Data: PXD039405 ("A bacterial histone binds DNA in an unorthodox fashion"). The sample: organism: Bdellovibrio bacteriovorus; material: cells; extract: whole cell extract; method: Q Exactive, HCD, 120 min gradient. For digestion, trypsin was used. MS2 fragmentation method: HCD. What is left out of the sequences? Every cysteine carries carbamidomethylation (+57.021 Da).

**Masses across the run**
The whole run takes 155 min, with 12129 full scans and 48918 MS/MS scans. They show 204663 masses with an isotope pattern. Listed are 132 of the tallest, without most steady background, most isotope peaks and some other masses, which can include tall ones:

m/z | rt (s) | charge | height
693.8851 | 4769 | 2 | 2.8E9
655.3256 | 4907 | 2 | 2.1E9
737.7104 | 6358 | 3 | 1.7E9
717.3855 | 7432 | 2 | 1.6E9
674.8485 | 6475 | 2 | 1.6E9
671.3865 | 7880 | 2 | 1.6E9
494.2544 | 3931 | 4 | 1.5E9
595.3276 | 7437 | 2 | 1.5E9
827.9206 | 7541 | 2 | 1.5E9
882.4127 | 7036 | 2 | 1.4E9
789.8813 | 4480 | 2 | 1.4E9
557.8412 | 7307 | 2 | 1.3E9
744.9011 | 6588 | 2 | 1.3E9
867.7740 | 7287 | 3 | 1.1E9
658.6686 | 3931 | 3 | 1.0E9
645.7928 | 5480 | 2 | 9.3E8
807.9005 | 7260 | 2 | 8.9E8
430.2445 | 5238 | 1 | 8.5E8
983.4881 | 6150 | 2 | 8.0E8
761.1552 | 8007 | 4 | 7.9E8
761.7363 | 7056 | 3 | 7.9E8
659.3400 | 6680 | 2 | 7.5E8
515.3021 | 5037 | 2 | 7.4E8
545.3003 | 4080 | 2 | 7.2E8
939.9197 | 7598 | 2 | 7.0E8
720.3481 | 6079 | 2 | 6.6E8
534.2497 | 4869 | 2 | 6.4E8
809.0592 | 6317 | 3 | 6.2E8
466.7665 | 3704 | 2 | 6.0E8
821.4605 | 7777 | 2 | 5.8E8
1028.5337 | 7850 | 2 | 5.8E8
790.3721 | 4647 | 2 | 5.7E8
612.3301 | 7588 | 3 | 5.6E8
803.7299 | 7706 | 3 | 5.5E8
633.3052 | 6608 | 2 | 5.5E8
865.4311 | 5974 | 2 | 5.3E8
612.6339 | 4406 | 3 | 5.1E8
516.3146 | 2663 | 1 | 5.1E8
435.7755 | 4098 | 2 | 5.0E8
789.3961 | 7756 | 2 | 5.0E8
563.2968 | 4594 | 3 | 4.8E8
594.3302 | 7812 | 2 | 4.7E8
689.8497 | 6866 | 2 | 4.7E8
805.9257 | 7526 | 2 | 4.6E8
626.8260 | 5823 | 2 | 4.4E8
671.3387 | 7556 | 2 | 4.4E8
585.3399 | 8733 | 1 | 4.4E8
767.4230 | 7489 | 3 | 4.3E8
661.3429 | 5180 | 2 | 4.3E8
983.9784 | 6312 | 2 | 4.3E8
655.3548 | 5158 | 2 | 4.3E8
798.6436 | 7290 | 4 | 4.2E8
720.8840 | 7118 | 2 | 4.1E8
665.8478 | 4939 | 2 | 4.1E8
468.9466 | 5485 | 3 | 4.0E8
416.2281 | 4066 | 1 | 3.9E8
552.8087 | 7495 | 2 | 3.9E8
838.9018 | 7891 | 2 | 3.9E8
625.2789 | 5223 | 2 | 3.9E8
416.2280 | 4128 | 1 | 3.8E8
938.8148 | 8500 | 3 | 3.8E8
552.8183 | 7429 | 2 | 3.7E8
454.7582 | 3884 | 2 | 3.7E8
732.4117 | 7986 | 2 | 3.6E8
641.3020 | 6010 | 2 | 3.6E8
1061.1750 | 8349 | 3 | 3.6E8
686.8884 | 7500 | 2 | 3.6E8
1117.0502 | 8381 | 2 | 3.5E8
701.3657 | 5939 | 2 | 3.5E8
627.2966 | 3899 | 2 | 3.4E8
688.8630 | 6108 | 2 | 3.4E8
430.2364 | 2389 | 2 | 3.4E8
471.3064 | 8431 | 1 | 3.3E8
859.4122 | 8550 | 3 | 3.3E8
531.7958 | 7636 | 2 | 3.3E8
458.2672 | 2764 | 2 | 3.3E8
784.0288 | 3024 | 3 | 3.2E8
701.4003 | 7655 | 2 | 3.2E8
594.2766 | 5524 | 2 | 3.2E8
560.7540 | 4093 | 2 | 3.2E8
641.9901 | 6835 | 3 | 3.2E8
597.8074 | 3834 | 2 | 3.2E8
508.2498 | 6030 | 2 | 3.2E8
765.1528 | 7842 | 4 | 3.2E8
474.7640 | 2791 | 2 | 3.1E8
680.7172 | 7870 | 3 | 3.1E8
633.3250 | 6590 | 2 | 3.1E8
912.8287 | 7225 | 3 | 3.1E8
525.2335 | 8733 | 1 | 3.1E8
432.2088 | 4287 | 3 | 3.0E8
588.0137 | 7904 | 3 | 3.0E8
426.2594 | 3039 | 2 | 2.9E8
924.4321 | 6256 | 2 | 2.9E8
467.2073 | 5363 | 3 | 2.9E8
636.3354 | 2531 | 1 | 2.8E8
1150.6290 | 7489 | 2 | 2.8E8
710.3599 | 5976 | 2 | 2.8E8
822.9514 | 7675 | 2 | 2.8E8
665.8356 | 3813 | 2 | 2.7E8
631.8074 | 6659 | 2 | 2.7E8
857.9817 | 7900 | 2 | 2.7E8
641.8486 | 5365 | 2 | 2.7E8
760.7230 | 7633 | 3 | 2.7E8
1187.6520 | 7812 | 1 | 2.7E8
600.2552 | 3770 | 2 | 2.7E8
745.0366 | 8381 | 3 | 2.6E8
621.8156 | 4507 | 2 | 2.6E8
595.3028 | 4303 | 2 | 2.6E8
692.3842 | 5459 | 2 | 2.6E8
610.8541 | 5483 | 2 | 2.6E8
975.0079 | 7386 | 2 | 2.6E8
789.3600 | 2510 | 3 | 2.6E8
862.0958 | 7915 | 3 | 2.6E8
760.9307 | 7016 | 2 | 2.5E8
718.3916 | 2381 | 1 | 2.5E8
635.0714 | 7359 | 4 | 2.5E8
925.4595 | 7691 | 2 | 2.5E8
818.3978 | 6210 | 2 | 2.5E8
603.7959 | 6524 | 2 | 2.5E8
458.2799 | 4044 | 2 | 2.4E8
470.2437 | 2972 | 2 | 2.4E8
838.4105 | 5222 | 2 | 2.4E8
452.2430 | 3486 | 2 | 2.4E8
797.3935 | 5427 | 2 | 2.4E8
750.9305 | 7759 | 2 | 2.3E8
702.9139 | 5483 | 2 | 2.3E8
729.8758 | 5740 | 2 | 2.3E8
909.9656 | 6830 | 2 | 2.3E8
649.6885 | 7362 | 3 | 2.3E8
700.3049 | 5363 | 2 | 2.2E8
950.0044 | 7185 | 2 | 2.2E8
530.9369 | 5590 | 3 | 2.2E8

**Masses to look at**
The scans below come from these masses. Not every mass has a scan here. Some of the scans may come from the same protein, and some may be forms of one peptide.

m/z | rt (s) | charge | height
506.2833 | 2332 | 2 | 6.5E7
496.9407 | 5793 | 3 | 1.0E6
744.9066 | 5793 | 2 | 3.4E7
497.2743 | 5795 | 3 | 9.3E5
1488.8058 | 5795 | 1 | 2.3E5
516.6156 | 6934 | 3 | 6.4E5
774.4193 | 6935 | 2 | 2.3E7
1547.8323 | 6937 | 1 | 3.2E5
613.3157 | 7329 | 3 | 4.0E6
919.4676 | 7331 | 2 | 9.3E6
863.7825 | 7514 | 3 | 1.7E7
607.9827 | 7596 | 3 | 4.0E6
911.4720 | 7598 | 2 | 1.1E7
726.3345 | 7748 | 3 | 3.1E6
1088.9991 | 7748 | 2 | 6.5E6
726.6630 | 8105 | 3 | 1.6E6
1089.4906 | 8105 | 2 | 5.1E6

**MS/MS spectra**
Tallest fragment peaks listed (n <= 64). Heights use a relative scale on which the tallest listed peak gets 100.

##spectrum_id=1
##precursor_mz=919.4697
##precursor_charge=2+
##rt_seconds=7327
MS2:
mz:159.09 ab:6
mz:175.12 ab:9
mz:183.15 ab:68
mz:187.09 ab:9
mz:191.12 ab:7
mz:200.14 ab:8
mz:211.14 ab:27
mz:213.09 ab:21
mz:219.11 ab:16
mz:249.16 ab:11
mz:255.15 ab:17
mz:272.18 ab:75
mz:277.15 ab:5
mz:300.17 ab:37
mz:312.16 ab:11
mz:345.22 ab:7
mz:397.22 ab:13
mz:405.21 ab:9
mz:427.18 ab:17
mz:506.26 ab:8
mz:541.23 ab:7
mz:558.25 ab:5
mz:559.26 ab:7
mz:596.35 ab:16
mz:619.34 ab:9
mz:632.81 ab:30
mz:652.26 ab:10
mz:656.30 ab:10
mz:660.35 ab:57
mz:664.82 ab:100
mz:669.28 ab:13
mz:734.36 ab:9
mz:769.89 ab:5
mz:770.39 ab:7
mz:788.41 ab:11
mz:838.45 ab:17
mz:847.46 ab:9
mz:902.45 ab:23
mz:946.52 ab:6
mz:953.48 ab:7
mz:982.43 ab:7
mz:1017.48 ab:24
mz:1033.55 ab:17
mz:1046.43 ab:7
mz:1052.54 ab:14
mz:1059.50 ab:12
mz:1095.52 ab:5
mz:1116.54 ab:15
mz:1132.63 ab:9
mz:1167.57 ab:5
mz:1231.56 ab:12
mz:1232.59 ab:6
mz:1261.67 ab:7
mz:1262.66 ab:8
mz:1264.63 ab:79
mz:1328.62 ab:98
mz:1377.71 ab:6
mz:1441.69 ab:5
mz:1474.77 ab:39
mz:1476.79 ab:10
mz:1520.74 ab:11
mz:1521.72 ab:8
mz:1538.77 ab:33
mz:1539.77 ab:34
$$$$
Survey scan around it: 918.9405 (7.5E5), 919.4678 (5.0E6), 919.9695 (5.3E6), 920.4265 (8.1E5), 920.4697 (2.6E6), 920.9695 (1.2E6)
Likeliest peptide: WIPIPDVDNQPAM[Oxidation]GLR [99%]
From: Transporter (Bd1738, Q6MM98)
Peak labels:
m/z 159.09: W immonium
m/z 175.12: y1
m/z 183.15: IP-CO internal
m/z 211.14: IP internal
m/z 213.09: PD internal
m/z 272.18: a2
m/z 300.17: b2
m/z 312.16: PDV internal
m/z 345.22: y3
m/z 397.22: b3
m/z 427.18: PDVD internal
m/z 541.23: PDVDN internal
m/z 596.35: y6-CH4SO
m/z 632.81: y12-CH4SO^2+
m/z 656.30: y12-NH3^2+
m/z 660.35: y6
m/z 664.82: y12^2+
m/z 669.28: PDVDNQ internal
m/z 769.89: y14^2+
m/z 770.39: y14^2+ iso1
m/z 788.41: y7
m/z 838.45: y8-CH4SO
m/z 902.45: y8
m/z 953.48: y9-CH4SO
m/z 1017.48: y9
m/z 1052.54: y10-CH4SO
m/z 1116.54: y10
m/z 1167.57: y11-CH4SO
m/z 1231.56: y11
m/z 1264.63: y12-CH4SO
m/z 1328.62: y12
m/z 1377.71: y13-CH4SO
m/z 1474.77: y14-CH4SO
m/z 1520.74: y14-H2O
m/z 1538.77: y14
m/z 1539.77: y14 iso1

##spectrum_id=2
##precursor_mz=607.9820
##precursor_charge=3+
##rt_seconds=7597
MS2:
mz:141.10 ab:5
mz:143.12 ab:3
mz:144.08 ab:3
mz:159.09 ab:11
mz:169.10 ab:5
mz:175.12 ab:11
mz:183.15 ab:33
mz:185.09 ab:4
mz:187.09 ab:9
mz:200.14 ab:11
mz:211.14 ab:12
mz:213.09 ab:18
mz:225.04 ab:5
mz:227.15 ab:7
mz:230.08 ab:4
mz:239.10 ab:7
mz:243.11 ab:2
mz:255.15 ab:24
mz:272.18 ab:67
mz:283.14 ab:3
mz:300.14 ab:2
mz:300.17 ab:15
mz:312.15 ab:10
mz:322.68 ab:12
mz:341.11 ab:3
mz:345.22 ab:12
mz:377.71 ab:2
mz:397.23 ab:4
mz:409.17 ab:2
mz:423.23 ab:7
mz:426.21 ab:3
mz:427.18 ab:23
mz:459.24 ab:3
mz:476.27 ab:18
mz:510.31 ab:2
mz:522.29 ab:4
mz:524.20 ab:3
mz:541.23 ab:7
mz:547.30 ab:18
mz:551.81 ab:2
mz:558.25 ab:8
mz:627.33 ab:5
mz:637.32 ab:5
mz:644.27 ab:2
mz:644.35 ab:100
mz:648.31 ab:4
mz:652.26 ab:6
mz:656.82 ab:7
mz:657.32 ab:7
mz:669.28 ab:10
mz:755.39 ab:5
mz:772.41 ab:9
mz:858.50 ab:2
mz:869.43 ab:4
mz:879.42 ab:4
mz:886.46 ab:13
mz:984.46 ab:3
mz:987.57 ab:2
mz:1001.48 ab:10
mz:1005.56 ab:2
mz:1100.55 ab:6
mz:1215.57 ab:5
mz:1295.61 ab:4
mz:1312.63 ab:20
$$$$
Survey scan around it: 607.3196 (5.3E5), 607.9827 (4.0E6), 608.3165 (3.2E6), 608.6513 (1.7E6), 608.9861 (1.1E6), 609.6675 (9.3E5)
Relative to scan 1, this peptide measures about 16.00 Da lighter. The peaks in common include that scan's b2, b3, y1 and y3. Shifted by that mass: that scan's y6 to 644.35, y7 to 772.41, y8 to 886.46, y9 to 1001.48, y10 to 1100.55.
Likeliest peptide: WIPIPDVDNQPAMGLR [99%]
From: Transporter (Bd1738, Q6MM98)
Peak labels:
m/z 141.10: PA-CO internal
m/z 159.09: W immonium
m/z 169.10: PA internal
m/z 175.12: y1
m/z 183.15: IP-CO internal
m/z 185.09: PD-CO internal
m/z 211.14: IP internal
m/z 213.09: PD internal
m/z 230.08: DN internal
m/z 243.11: NQ internal
m/z 272.18: a2
m/z 300.14: PAM internal
m/z 300.17: b2
m/z 312.15: PDV internal
m/z 322.68: y6^2+
m/z 345.22: y3
m/z 397.23: b3
m/z 423.23: PIPD internal
m/z 427.18: PDVD internal
m/z 459.24: y4-NH3
m/z 476.27: y4
m/z 510.31: b4
m/z 522.29: PIPDV internal
m/z 541.23: PDVDN internal
m/z 547.30: y5
m/z 627.33: y6-NH3
m/z 637.32: PIPDVD internal
m/z 644.35: y6
m/z 648.31: y12-NH3^2+
m/z 656.82: y12^2+
m/z 657.32: y12^2+ iso1
m/z 669.28: PDVDNQ internal
m/z 755.39: y7-NH3
m/z 772.41: y7
m/z 869.43: y8-NH3
m/z 886.46: y8
m/z 984.46: y9-NH3
m/z 1001.48: y9
m/z 1100.55: y10
m/z 1215.57: y11
m/z 1295.61: y12-NH3
m/z 1312.63: y12

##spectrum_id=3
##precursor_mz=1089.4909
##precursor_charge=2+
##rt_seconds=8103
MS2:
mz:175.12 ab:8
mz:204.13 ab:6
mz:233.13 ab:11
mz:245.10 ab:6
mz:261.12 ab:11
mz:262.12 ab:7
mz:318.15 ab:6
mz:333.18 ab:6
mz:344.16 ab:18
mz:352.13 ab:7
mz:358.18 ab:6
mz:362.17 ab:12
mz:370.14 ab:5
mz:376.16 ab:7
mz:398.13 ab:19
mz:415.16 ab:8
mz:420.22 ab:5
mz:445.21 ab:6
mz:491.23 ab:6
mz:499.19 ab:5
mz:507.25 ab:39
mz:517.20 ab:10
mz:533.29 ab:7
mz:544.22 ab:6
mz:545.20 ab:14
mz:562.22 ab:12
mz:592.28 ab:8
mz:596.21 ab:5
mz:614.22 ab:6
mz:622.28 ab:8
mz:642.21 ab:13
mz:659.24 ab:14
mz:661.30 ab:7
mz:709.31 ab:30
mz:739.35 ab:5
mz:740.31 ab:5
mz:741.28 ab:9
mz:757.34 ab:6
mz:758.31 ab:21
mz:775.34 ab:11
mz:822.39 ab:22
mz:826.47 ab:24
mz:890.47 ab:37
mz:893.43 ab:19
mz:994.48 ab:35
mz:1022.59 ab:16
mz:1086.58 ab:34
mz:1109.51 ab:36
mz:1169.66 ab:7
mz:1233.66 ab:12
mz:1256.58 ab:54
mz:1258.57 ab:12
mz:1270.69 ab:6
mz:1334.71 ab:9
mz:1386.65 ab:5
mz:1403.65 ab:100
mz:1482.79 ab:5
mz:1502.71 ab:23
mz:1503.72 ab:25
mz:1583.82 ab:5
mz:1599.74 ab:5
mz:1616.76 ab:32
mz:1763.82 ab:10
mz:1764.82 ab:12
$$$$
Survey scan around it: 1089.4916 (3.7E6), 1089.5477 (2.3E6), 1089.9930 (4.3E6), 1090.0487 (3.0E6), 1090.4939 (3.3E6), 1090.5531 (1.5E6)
Likeliest peptide: GN[Deamidated]GANFNVFFDTALSDSSSAR [98%]
From: Transporter (Bd1738, Q6MM98)
Peak labels:
m/z 175.12: y1
m/z 262.12: NF internal
m/z 333.18: y3
m/z 376.16: NFN internal
m/z 398.13: b5-NH3
m/z 415.16: b5
m/z 420.22: y4
m/z 507.25: y5
m/z 544.22: b6-H2O
m/z 545.20: b6-NH3
m/z 562.22: b6
m/z 622.28: y6
m/z 659.24: b7-NH3
m/z 709.31: y7
m/z 758.31: b8-NH3
m/z 775.34: b8
m/z 822.39: y8
m/z 893.43: y9
m/z 994.48: y10
m/z 1109.51: y11
m/z 1256.58: y12
m/z 1403.65: y13
m/z 1502.71: y14
m/z 1503.72: y14 iso1
m/z 1599.74: y15-NH3
m/z 1616.76: y15
m/z 1763.82: y16
m/z 1764.82: y16 iso1

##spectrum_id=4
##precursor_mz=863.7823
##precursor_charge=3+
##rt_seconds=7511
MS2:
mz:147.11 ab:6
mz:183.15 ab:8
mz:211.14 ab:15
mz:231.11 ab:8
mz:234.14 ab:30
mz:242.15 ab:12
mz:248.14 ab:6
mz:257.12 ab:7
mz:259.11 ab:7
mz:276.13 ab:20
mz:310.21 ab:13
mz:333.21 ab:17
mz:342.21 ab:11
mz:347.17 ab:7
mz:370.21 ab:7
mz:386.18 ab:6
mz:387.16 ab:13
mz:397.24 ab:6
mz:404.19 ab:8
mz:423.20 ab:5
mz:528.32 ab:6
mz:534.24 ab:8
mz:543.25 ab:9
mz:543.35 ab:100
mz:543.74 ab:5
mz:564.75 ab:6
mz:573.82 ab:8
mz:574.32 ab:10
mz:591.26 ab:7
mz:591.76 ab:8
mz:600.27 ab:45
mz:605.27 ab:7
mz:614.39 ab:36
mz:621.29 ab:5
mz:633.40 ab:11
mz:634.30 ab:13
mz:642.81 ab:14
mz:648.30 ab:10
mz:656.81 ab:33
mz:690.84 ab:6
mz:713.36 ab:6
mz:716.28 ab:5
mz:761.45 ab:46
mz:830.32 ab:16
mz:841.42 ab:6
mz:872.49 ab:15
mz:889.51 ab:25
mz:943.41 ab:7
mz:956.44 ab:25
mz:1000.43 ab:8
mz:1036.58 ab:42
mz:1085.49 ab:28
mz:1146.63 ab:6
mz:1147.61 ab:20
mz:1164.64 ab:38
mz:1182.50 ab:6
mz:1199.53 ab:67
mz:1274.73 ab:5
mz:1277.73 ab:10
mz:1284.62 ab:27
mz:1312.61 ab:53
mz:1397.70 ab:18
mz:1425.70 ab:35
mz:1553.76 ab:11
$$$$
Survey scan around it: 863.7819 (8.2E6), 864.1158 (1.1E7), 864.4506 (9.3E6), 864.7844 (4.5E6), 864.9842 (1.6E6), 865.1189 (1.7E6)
Likeliest peptide: AGAGIARDEDENLIQFQFAPLVSK [99%]
From: Transporter (Bd1738, Q6MM98)
Peak labels:
m/z 147.11: y1
m/z 183.15: PL-CO internal
m/z 211.14: PL internal
m/z 234.14: y2
m/z 242.15: IQ internal
m/z 248.14: QF-CO internal
m/z 257.12: b4
m/z 276.13: QF internal
m/z 310.21: PLV internal
m/z 333.21: y3
m/z 342.21: a5
m/z 347.17: QFA internal
m/z 370.21: b5
m/z 397.24: PLVS internal
m/z 404.19: QFQ internal
m/z 423.20: FQF internal
m/z 534.24: b11-H2O^2+
m/z 543.35: y5
m/z 573.82: y10-H2O^2+
m/z 574.32: y10-H2O^2+ iso1
m/z 591.26: b12-H2O^2+
m/z 591.76: b12-NH3^2+
m/z 600.27: b12^2+
m/z 614.39: y6
m/z 648.30: b13-NH3^2+
m/z 656.81: b13^2+
m/z 761.45: y7
m/z 841.42: b9
m/z 872.49: y8-NH3
m/z 889.51: y8
m/z 956.44: b10
m/z 1036.58: y9
m/z 1085.49: b11
m/z 1146.63: y10-H2O
m/z 1147.61: y10-NH3
m/z 1164.64: y10
m/z 1182.50: b12-NH3
m/z 1199.53: b12
m/z 1277.73: y11
m/z 1284.62: a13
m/z 1312.61: b13
m/z 1397.70: a14
m/z 1425.70: b14
m/z 1553.76: b15

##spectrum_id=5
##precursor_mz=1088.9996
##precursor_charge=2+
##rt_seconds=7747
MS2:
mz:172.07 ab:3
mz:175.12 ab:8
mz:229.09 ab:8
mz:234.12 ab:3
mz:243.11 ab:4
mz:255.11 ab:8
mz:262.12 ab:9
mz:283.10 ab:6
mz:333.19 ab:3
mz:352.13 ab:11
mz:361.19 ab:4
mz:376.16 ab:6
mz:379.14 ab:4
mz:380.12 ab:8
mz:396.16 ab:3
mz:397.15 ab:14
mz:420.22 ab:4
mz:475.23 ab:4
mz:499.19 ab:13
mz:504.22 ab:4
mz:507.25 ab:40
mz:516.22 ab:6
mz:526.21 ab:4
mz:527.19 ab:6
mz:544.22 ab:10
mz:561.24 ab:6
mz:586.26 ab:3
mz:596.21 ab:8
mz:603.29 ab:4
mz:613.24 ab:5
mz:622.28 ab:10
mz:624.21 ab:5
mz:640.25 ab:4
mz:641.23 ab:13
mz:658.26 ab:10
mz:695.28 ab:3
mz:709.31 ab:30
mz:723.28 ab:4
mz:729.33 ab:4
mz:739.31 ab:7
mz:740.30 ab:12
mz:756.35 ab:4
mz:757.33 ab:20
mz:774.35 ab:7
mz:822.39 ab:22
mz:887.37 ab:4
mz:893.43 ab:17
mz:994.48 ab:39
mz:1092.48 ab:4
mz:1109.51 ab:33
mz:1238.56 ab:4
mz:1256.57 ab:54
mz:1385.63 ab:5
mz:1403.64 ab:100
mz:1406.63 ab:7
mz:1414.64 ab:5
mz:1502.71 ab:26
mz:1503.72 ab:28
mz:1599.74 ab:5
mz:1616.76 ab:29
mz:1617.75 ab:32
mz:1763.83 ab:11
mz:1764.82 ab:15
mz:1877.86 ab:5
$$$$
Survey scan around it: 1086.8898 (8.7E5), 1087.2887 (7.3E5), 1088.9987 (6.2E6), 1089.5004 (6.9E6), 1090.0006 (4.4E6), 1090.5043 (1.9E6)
Relative to scan 3, this peptide measures about 0.98 Da lighter. The peaks in common include that scan's y9, y10, y11, y12, y13, y14, y15 and y16. Shifted by that mass: scan 3's b6 to 561.24, b8 to 774.35.
Likeliest peptide: GNGANFNVFFDTALSDSSSAR [99%]
From: Transporter (Bd1738, Q6MM98)
Peak labels:
m/z 172.07: b2
m/z 175.12: y1
m/z 229.09: b3
m/z 234.12: NF-CO internal
m/z 243.11: NGA internal
m/z 262.12: NF internal
m/z 283.10: b4-NH3
m/z 333.19: y3
m/z 361.19: FNV internal
m/z 376.16: NFN internal
m/z 396.16: b5-H2O
m/z 397.15: b5-NH3
m/z 420.22: y4
m/z 475.23: NFNV internal
m/z 507.25: y5
m/z 544.22: b6-NH3
m/z 561.24: b6
m/z 622.28: y6
m/z 658.26: b7-NH3
m/z 709.31: y7
m/z 756.35: b8-H2O
m/z 757.33: b8-NH3
m/z 774.35: b8
m/z 822.39: y8
m/z 893.43: y9
m/z 994.48: y10
m/z 1092.48: y11-NH3
m/z 1109.51: y11
m/z 1238.56: y12-H2O
m/z 1256.57: y12
m/z 1385.63: y13-H2O
m/z 1403.64: y13
m/z 1502.71: y14
m/z 1503.72: y14 iso1
m/z 1599.74: y15-NH3
m/z 1616.76: y15
m/z 1617.75: y15 iso1
m/z 1763.83: y16
m/z 1764.82: y16 iso1
m/z 1877.86: y17

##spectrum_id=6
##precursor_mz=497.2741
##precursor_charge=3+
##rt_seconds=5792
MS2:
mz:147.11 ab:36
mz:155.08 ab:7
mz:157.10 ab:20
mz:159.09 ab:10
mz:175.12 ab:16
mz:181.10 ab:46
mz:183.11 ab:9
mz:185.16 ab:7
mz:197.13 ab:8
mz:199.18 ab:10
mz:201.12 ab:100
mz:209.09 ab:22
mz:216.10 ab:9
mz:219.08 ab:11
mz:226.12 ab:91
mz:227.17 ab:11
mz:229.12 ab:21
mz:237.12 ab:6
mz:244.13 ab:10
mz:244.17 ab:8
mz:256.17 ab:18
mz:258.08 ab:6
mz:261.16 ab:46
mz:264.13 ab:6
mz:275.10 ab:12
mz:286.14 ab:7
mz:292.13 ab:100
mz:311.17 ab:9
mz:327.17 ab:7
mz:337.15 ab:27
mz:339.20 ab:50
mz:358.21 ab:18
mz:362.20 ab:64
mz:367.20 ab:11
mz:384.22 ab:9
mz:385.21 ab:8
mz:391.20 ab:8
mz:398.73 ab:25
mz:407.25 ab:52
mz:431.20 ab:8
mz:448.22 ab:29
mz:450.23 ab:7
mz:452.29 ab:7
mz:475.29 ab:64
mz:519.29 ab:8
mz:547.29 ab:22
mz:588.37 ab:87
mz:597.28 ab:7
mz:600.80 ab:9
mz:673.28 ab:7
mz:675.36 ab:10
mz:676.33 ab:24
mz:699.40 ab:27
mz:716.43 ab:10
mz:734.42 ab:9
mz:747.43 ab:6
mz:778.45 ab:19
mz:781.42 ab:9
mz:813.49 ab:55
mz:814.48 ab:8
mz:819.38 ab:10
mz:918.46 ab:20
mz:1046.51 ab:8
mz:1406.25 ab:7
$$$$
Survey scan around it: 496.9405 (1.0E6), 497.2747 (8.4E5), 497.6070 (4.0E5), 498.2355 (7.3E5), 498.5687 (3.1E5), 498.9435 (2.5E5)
Likeliest peptide: YQVGVEPQLLTNK at M+1 [99%]
From: Transporter (Bd1738, Q6MM98)
Peak labels:
m/z 147.11: y1
m/z 157.10: VG internal
m/z 199.18: LL-CO internal
m/z 201.12: VE-CO internal
m/z 216.10: TN internal
m/z 226.12: PQ internal
m/z 227.17: LL internal
m/z 229.12: VE internal
m/z 244.13: y2-NH3
m/z 256.17: VGV internal
m/z 261.16: y2
m/z 264.13: a2
m/z 275.10: b2-NH3
m/z 286.14: GVE internal
m/z 292.13: b2
m/z 339.20: PQL internal
m/z 362.20: y3
m/z 384.22: QVGV internal
m/z 385.21: VGVE internal
m/z 391.20: b3
m/z 398.73: y7-NH3^2+
m/z 407.25: y7^2+
m/z 431.20: b4-NH3
m/z 448.22: b4
m/z 452.29: PQLL internal
m/z 475.29: y4
m/z 519.29: a5
m/z 547.29: b5
m/z 588.37: y5
m/z 676.33: b6
m/z 699.40: y6-NH3
m/z 716.43: y6
m/z 813.49: y7

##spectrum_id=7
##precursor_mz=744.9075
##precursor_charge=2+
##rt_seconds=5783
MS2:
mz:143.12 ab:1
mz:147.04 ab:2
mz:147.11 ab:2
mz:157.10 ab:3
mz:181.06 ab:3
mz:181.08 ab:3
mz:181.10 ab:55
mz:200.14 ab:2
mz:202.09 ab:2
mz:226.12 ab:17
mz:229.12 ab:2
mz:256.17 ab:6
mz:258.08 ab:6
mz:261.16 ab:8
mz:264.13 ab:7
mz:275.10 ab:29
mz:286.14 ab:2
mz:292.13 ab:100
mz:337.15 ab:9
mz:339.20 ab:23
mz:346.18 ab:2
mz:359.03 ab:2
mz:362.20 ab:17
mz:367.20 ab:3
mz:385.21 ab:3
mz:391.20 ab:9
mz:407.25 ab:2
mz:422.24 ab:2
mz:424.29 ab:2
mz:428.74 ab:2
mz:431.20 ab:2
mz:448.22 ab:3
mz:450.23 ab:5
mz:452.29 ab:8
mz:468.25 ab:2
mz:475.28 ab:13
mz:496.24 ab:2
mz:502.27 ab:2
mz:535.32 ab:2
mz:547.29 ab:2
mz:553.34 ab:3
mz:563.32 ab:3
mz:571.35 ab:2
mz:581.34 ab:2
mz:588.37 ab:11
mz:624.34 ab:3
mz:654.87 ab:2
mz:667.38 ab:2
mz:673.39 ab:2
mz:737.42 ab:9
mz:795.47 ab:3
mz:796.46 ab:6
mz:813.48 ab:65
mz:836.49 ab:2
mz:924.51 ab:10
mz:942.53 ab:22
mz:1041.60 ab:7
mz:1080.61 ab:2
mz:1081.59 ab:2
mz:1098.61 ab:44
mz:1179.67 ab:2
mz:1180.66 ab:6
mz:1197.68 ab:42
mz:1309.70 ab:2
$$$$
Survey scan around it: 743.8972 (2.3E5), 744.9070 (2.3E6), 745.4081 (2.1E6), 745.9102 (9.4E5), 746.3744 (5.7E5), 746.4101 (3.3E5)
Likeliest peptide: YQVGVEPQLLTNK [99%]
From: Transporter (Bd1738, Q6MM98)
Peak labels:
m/z 147.11: y1
m/z 157.10: VG internal
m/z 226.12: PQ internal
m/z 229.12: VE internal
m/z 256.17: VGV internal
m/z 261.16: y2
m/z 264.13: a2
m/z 275.10: b2-NH3
m/z 286.14: GVE internal
m/z 292.13: b2
m/z 339.20: PQL internal
m/z 362.20: y3
m/z 385.21: VGVE internal
m/z 391.20: b3
m/z 407.25: y7^2+
m/z 431.20: b4-NH3
m/z 448.22: b4
m/z 452.29: PQLL internal
m/z 468.25: EPQL internal
m/z 475.28: y4
m/z 547.29: b5
m/z 571.35: y5-NH3
m/z 588.37: y5
m/z 654.87: y12-NH3^2+
m/z 667.38: PQLLTN internal
m/z 795.47: y7-H2O
m/z 796.46: y7-NH3
m/z 813.48: y7
m/z 924.51: y8-H2O
m/z 942.53: y8
m/z 1041.60: y9
m/z 1080.61: y10-H2O
m/z 1081.59: y10-NH3
m/z 1098.61: y10
m/z 1179.67: y11-H2O
m/z 1180.66: y11-NH3
m/z 1197.68: y11

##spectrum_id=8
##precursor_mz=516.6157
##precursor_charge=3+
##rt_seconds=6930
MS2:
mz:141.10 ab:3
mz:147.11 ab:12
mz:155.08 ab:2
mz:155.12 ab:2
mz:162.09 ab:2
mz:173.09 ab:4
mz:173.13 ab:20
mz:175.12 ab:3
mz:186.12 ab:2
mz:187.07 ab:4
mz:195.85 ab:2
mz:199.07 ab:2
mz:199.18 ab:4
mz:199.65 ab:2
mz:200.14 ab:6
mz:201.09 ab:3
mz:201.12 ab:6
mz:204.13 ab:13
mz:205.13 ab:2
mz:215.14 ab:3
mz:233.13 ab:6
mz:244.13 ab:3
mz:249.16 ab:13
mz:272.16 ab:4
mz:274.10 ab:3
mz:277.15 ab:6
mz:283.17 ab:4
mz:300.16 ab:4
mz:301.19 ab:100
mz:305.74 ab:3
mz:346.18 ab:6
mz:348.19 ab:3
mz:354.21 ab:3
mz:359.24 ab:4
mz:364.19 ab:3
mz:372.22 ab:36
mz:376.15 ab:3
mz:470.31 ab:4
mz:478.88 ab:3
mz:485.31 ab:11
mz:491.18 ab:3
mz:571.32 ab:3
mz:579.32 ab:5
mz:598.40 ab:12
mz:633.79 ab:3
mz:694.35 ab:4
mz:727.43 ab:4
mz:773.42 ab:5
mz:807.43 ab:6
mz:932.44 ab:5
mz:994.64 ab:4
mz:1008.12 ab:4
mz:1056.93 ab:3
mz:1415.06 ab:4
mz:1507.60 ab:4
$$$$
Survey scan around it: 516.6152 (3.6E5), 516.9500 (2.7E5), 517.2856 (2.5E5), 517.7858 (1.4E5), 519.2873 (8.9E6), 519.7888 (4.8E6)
Likeliest peptide: YLSIAESGELLAPGK [99%]
From: Transporter (Bd1738, Q6MM98)
Peak labels:
m/z 147.11: y1
m/z 155.08: PG internal
m/z 173.09: AE-CO internal
m/z 173.13: LS-CO internal
m/z 186.12: y2-H2O
m/z 187.07: GE internal
m/z 201.09: AE internal
m/z 201.12: LS internal
m/z 204.13: y2
m/z 249.16: a2
m/z 272.16: SIA internal
m/z 274.10: ESG internal
m/z 277.15: b2
m/z 283.17: y3-H2O
m/z 300.16: GEL internal
m/z 301.19: y3
m/z 346.18: b3-H2O
m/z 354.21: y4-H2O
m/z 364.19: b3
m/z 372.22: y4
m/z 485.31: y5
m/z 598.40: y6
m/z 727.43: y7
m/z 932.44: b9-H2O

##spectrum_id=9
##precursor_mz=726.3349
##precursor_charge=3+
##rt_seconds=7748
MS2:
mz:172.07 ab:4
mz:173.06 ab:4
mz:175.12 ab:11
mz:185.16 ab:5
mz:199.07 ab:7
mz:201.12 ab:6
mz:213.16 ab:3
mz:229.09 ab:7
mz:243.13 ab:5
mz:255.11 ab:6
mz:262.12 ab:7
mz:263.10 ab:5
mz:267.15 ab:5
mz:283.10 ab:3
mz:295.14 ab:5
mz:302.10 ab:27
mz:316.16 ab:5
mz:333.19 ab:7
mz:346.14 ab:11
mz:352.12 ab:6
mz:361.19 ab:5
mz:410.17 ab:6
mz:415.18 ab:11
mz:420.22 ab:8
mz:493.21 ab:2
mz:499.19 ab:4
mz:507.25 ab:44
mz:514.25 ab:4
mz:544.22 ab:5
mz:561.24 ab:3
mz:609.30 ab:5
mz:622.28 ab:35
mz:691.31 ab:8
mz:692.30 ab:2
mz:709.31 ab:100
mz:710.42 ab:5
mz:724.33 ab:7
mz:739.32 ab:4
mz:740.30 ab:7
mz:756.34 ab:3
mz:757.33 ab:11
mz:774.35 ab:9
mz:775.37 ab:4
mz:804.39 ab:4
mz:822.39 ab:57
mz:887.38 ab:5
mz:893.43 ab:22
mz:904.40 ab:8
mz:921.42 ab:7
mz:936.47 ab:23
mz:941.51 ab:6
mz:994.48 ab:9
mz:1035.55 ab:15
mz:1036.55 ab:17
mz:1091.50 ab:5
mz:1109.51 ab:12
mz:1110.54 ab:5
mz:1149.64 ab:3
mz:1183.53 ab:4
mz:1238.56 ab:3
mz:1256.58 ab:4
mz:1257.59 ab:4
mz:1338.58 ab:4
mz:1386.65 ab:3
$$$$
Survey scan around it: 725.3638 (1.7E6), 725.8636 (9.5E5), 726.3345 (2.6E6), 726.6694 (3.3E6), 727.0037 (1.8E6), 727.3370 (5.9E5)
Same neutral mass as scan 5, in a different charge state and at about the same time. Shared peaks include scan 5's y5, y6, y7, y8, y9, y10, y11 and y12.
Likeliest peptide: GNGANFNVFFDTALSDSSSAR [99%]
From: Transporter (Bd1738, Q6MM98)
Peak labels:
m/z 172.07: b2
m/z 175.12: y1
m/z 201.12: LS internal
m/z 229.09: b3
m/z 262.12: NF internal
m/z 263.10: FD internal
m/z 267.15: FF-CO internal
m/z 283.10: b4-NH3
m/z 295.14: FF internal
m/z 316.16: y3-NH3
m/z 333.19: y3
m/z 361.19: FNV internal
m/z 410.17: FFD internal
m/z 420.22: y4
m/z 507.25: y5
m/z 544.22: b6-NH3
m/z 561.24: b6
m/z 622.28: y6
m/z 691.31: y7-H2O
m/z 709.31: y7
m/z 756.34: b8-H2O
m/z 757.33: b8-NH3
m/z 774.35: b8
m/z 804.39: y8-H2O
m/z 822.39: y8
m/z 893.43: y9
m/z 904.40: b9-NH3
m/z 921.42: b9
m/z 994.48: y10
m/z 1091.50: y11-H2O
m/z 1109.51: y11
m/z 1183.53: b11
m/z 1238.56: y12-H2O
m/z 1256.58: y12
m/z 1257.59: y12 iso1
m/z 1338.58: b13-NH3
Probably co-isolated: DGEIVIVDEFTGR (2+), giving b2 173.06, b3 302.10, b4 415.18, b5 514.25, y5 609.30, y6 724.33, y8 936.47, y9 1035.55

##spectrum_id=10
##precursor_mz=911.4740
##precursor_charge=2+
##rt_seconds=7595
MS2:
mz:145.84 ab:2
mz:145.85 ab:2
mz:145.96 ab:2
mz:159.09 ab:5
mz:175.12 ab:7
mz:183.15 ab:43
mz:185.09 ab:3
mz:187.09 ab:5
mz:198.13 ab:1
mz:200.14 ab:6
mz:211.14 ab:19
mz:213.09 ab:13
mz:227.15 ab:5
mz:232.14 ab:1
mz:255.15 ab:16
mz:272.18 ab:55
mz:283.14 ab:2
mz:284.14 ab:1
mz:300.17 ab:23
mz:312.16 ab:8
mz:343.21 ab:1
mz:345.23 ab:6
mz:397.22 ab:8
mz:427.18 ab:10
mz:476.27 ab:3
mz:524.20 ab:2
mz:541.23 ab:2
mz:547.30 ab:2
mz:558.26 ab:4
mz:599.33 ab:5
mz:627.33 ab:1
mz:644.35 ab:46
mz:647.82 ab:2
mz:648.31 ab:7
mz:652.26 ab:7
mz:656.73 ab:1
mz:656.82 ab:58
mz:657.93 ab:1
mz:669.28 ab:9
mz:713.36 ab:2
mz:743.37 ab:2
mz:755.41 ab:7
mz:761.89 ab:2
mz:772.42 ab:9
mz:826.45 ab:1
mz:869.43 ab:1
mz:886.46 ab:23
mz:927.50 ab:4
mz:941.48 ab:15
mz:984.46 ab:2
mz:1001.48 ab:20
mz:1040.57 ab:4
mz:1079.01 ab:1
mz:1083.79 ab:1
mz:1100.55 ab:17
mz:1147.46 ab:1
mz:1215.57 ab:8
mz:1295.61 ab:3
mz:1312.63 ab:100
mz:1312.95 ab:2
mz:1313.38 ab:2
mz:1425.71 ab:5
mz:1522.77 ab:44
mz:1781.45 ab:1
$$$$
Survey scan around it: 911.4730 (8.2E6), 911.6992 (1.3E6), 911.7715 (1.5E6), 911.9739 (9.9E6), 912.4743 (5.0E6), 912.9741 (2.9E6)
Same neutral mass as scan 2, in a different charge state and at about the same time. Shared peaks include scan 2's y6, y7, y8, y9, y10, y11, y12 and y12^2+.
Likeliest peptide: WIPIPDVDNQPAMGLR [99%]
From: Transporter (Bd1738, Q6MM98)
Peak labels:
m/z 159.09: W immonium
m/z 175.12: y1
m/z 183.15: IP-CO internal
m/z 185.09: PD-CO internal
m/z 211.14: IP internal
m/z 213.09: PD internal
m/z 272.18: a2
m/z 300.17: b2
m/z 312.16: PDV internal
m/z 345.23: y3
m/z 397.22: b3
m/z 427.18: PDVD internal
m/z 476.27: y4
m/z 541.23: PDVDN internal
m/z 547.30: y5
m/z 627.33: y6-NH3
m/z 644.35: y6
m/z 647.82: y12-H2O^2+
m/z 648.31: y12-NH3^2+
m/z 656.82: y12^2+
m/z 669.28: PDVDNQ internal
m/z 713.36: y13^2+
m/z 761.89: y14^2+
m/z 772.42: y7
m/z 869.43: y8-NH3
m/z 886.46: y8
m/z 984.46: y9-NH3
m/z 1001.48: y9
m/z 1100.55: y10
m/z 1215.57: y11
m/z 1295.61: y12-NH3
m/z 1312.63: y12
m/z 1425.71: y13
m/z 1522.77: y14
Probably co-isolated: AGVSADEIDECIM[Oxidation]GEVLTAGVGQAPAR (3+), giving y3 343.21, y6 599.33, y8 755.41, y9 826.45, y10 927.50, b11 1147.46

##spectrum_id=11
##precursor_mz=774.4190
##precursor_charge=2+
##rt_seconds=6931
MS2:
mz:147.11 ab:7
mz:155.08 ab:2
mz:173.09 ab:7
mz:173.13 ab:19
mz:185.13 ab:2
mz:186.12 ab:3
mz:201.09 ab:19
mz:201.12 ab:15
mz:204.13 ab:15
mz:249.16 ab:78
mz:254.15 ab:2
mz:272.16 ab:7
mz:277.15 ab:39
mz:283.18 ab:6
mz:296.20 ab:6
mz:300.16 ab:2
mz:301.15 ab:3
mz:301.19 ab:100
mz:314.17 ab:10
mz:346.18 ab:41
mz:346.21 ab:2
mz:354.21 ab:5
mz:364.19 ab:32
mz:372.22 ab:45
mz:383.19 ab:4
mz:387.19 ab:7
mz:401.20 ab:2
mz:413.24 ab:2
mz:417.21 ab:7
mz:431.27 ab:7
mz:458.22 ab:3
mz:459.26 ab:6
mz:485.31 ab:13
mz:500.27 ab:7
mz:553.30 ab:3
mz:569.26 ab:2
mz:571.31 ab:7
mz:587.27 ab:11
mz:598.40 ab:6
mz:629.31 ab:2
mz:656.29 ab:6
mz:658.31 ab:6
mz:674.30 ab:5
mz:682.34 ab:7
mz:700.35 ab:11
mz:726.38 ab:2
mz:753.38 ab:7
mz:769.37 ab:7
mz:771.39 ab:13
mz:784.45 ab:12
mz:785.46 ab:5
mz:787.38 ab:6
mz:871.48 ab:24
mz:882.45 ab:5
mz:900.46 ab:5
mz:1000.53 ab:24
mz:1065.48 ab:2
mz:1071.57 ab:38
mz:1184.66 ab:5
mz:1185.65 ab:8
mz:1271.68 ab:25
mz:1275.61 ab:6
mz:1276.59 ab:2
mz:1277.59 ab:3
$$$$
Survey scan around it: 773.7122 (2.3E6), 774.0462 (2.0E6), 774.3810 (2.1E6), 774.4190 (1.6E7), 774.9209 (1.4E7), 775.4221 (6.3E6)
Same neutral mass as scan 8, at another charge and at about the same time. Recurring here: that scan's b2, b3, y1, y2, y3, y4 and y5.
Likeliest peptide: YLSIAESGELLAPGK [99%]
From: Transporter (Bd1738, Q6MM98)
Peak labels:
m/z 147.11: y1
m/z 155.08: PG internal
m/z 173.09: AE-CO internal
m/z 173.13: LS-CO internal
m/z 185.13: IA internal
m/z 186.12: y2-H2O
m/z 201.09: AE internal
m/z 201.12: LS internal
m/z 204.13: y2
m/z 249.16: a2
m/z 254.15: SIA-H2O internal
m/z 272.16: SIA internal
m/z 277.15: b2
m/z 283.18: y3-H2O
m/z 300.16: GEL internal
m/z 301.19: y3
m/z 314.17: IAE internal
m/z 346.18: b3-H2O
m/z 354.21: y4-H2O
m/z 364.19: b3
m/z 372.22: y4
m/z 387.19: SGEL internal
m/z 401.20: SIAE internal
m/z 413.24: GELL internal
m/z 459.26: b4-H2O
m/z 485.31: y5
m/z 784.45: y8
m/z 871.48: y9
m/z 1000.53: y10
m/z 1071.57: y11
m/z 1184.66: y12
m/z 1185.65: y12 iso1
m/z 1271.68: y13

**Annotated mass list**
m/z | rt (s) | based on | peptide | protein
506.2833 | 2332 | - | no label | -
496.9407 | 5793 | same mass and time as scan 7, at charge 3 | YQVGVEPQLLTNK | Transporter (Q6MM98)
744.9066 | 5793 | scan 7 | YQVGVEPQLLTNK | Transporter (Q6MM98)
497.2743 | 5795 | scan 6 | YQVGVEPQLLTNK at M+1 | Transporter (Q6MM98)
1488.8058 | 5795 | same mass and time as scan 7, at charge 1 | YQVGVEPQLLTNK | Transporter (Q6MM98)
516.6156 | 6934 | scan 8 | YLSIAESGELLAPGK | Transporter (Q6MM98)
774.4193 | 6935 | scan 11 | YLSIAESGELLAPGK | Transporter (Q6MM98)
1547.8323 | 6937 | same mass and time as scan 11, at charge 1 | YLSIAESGELLAPGK | Transporter (Q6MM98)
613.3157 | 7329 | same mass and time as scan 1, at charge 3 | WIPIPDVDNQPAM[Oxidation]GLR | Transporter (Q6MM98)
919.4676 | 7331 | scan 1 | WIPIPDVDNQPAM[Oxidation]GLR | Transporter (Q6MM98)
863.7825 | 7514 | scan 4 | AGAGIARDEDENLIQFQFAPLVSK | Transporter (Q6MM98)
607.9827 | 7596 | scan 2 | WIPIPDVDNQPAMGLR | Transporter (Q6MM98)
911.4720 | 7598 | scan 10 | WIPIPDVDNQPAMGLR | Transporter (Q6MM98)
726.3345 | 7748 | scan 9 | GNGANFNVFFDTALSDSSSAR | Transporter (Q6MM98)
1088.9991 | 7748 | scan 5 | GNGANFNVFFDTALSDSSSAR | Transporter (Q6MM98)
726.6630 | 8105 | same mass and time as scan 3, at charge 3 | GN[Deamidated]GANFNVFFDTALSDSSSAR | Transporter (Q6MM98)
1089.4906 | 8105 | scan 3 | GN[Deamidated]GANFNVFFDTALSDSSSAR | Transporter (Q6MM98)

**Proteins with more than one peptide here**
- Scans 1, 2, 3, 4, 5, 6, 7, 8, 9, 10 and 11: 5 peptides of Transporter (Bd1738, Q6MM98). These scans cover residues 20-68 and 86-125 of its 204 residues.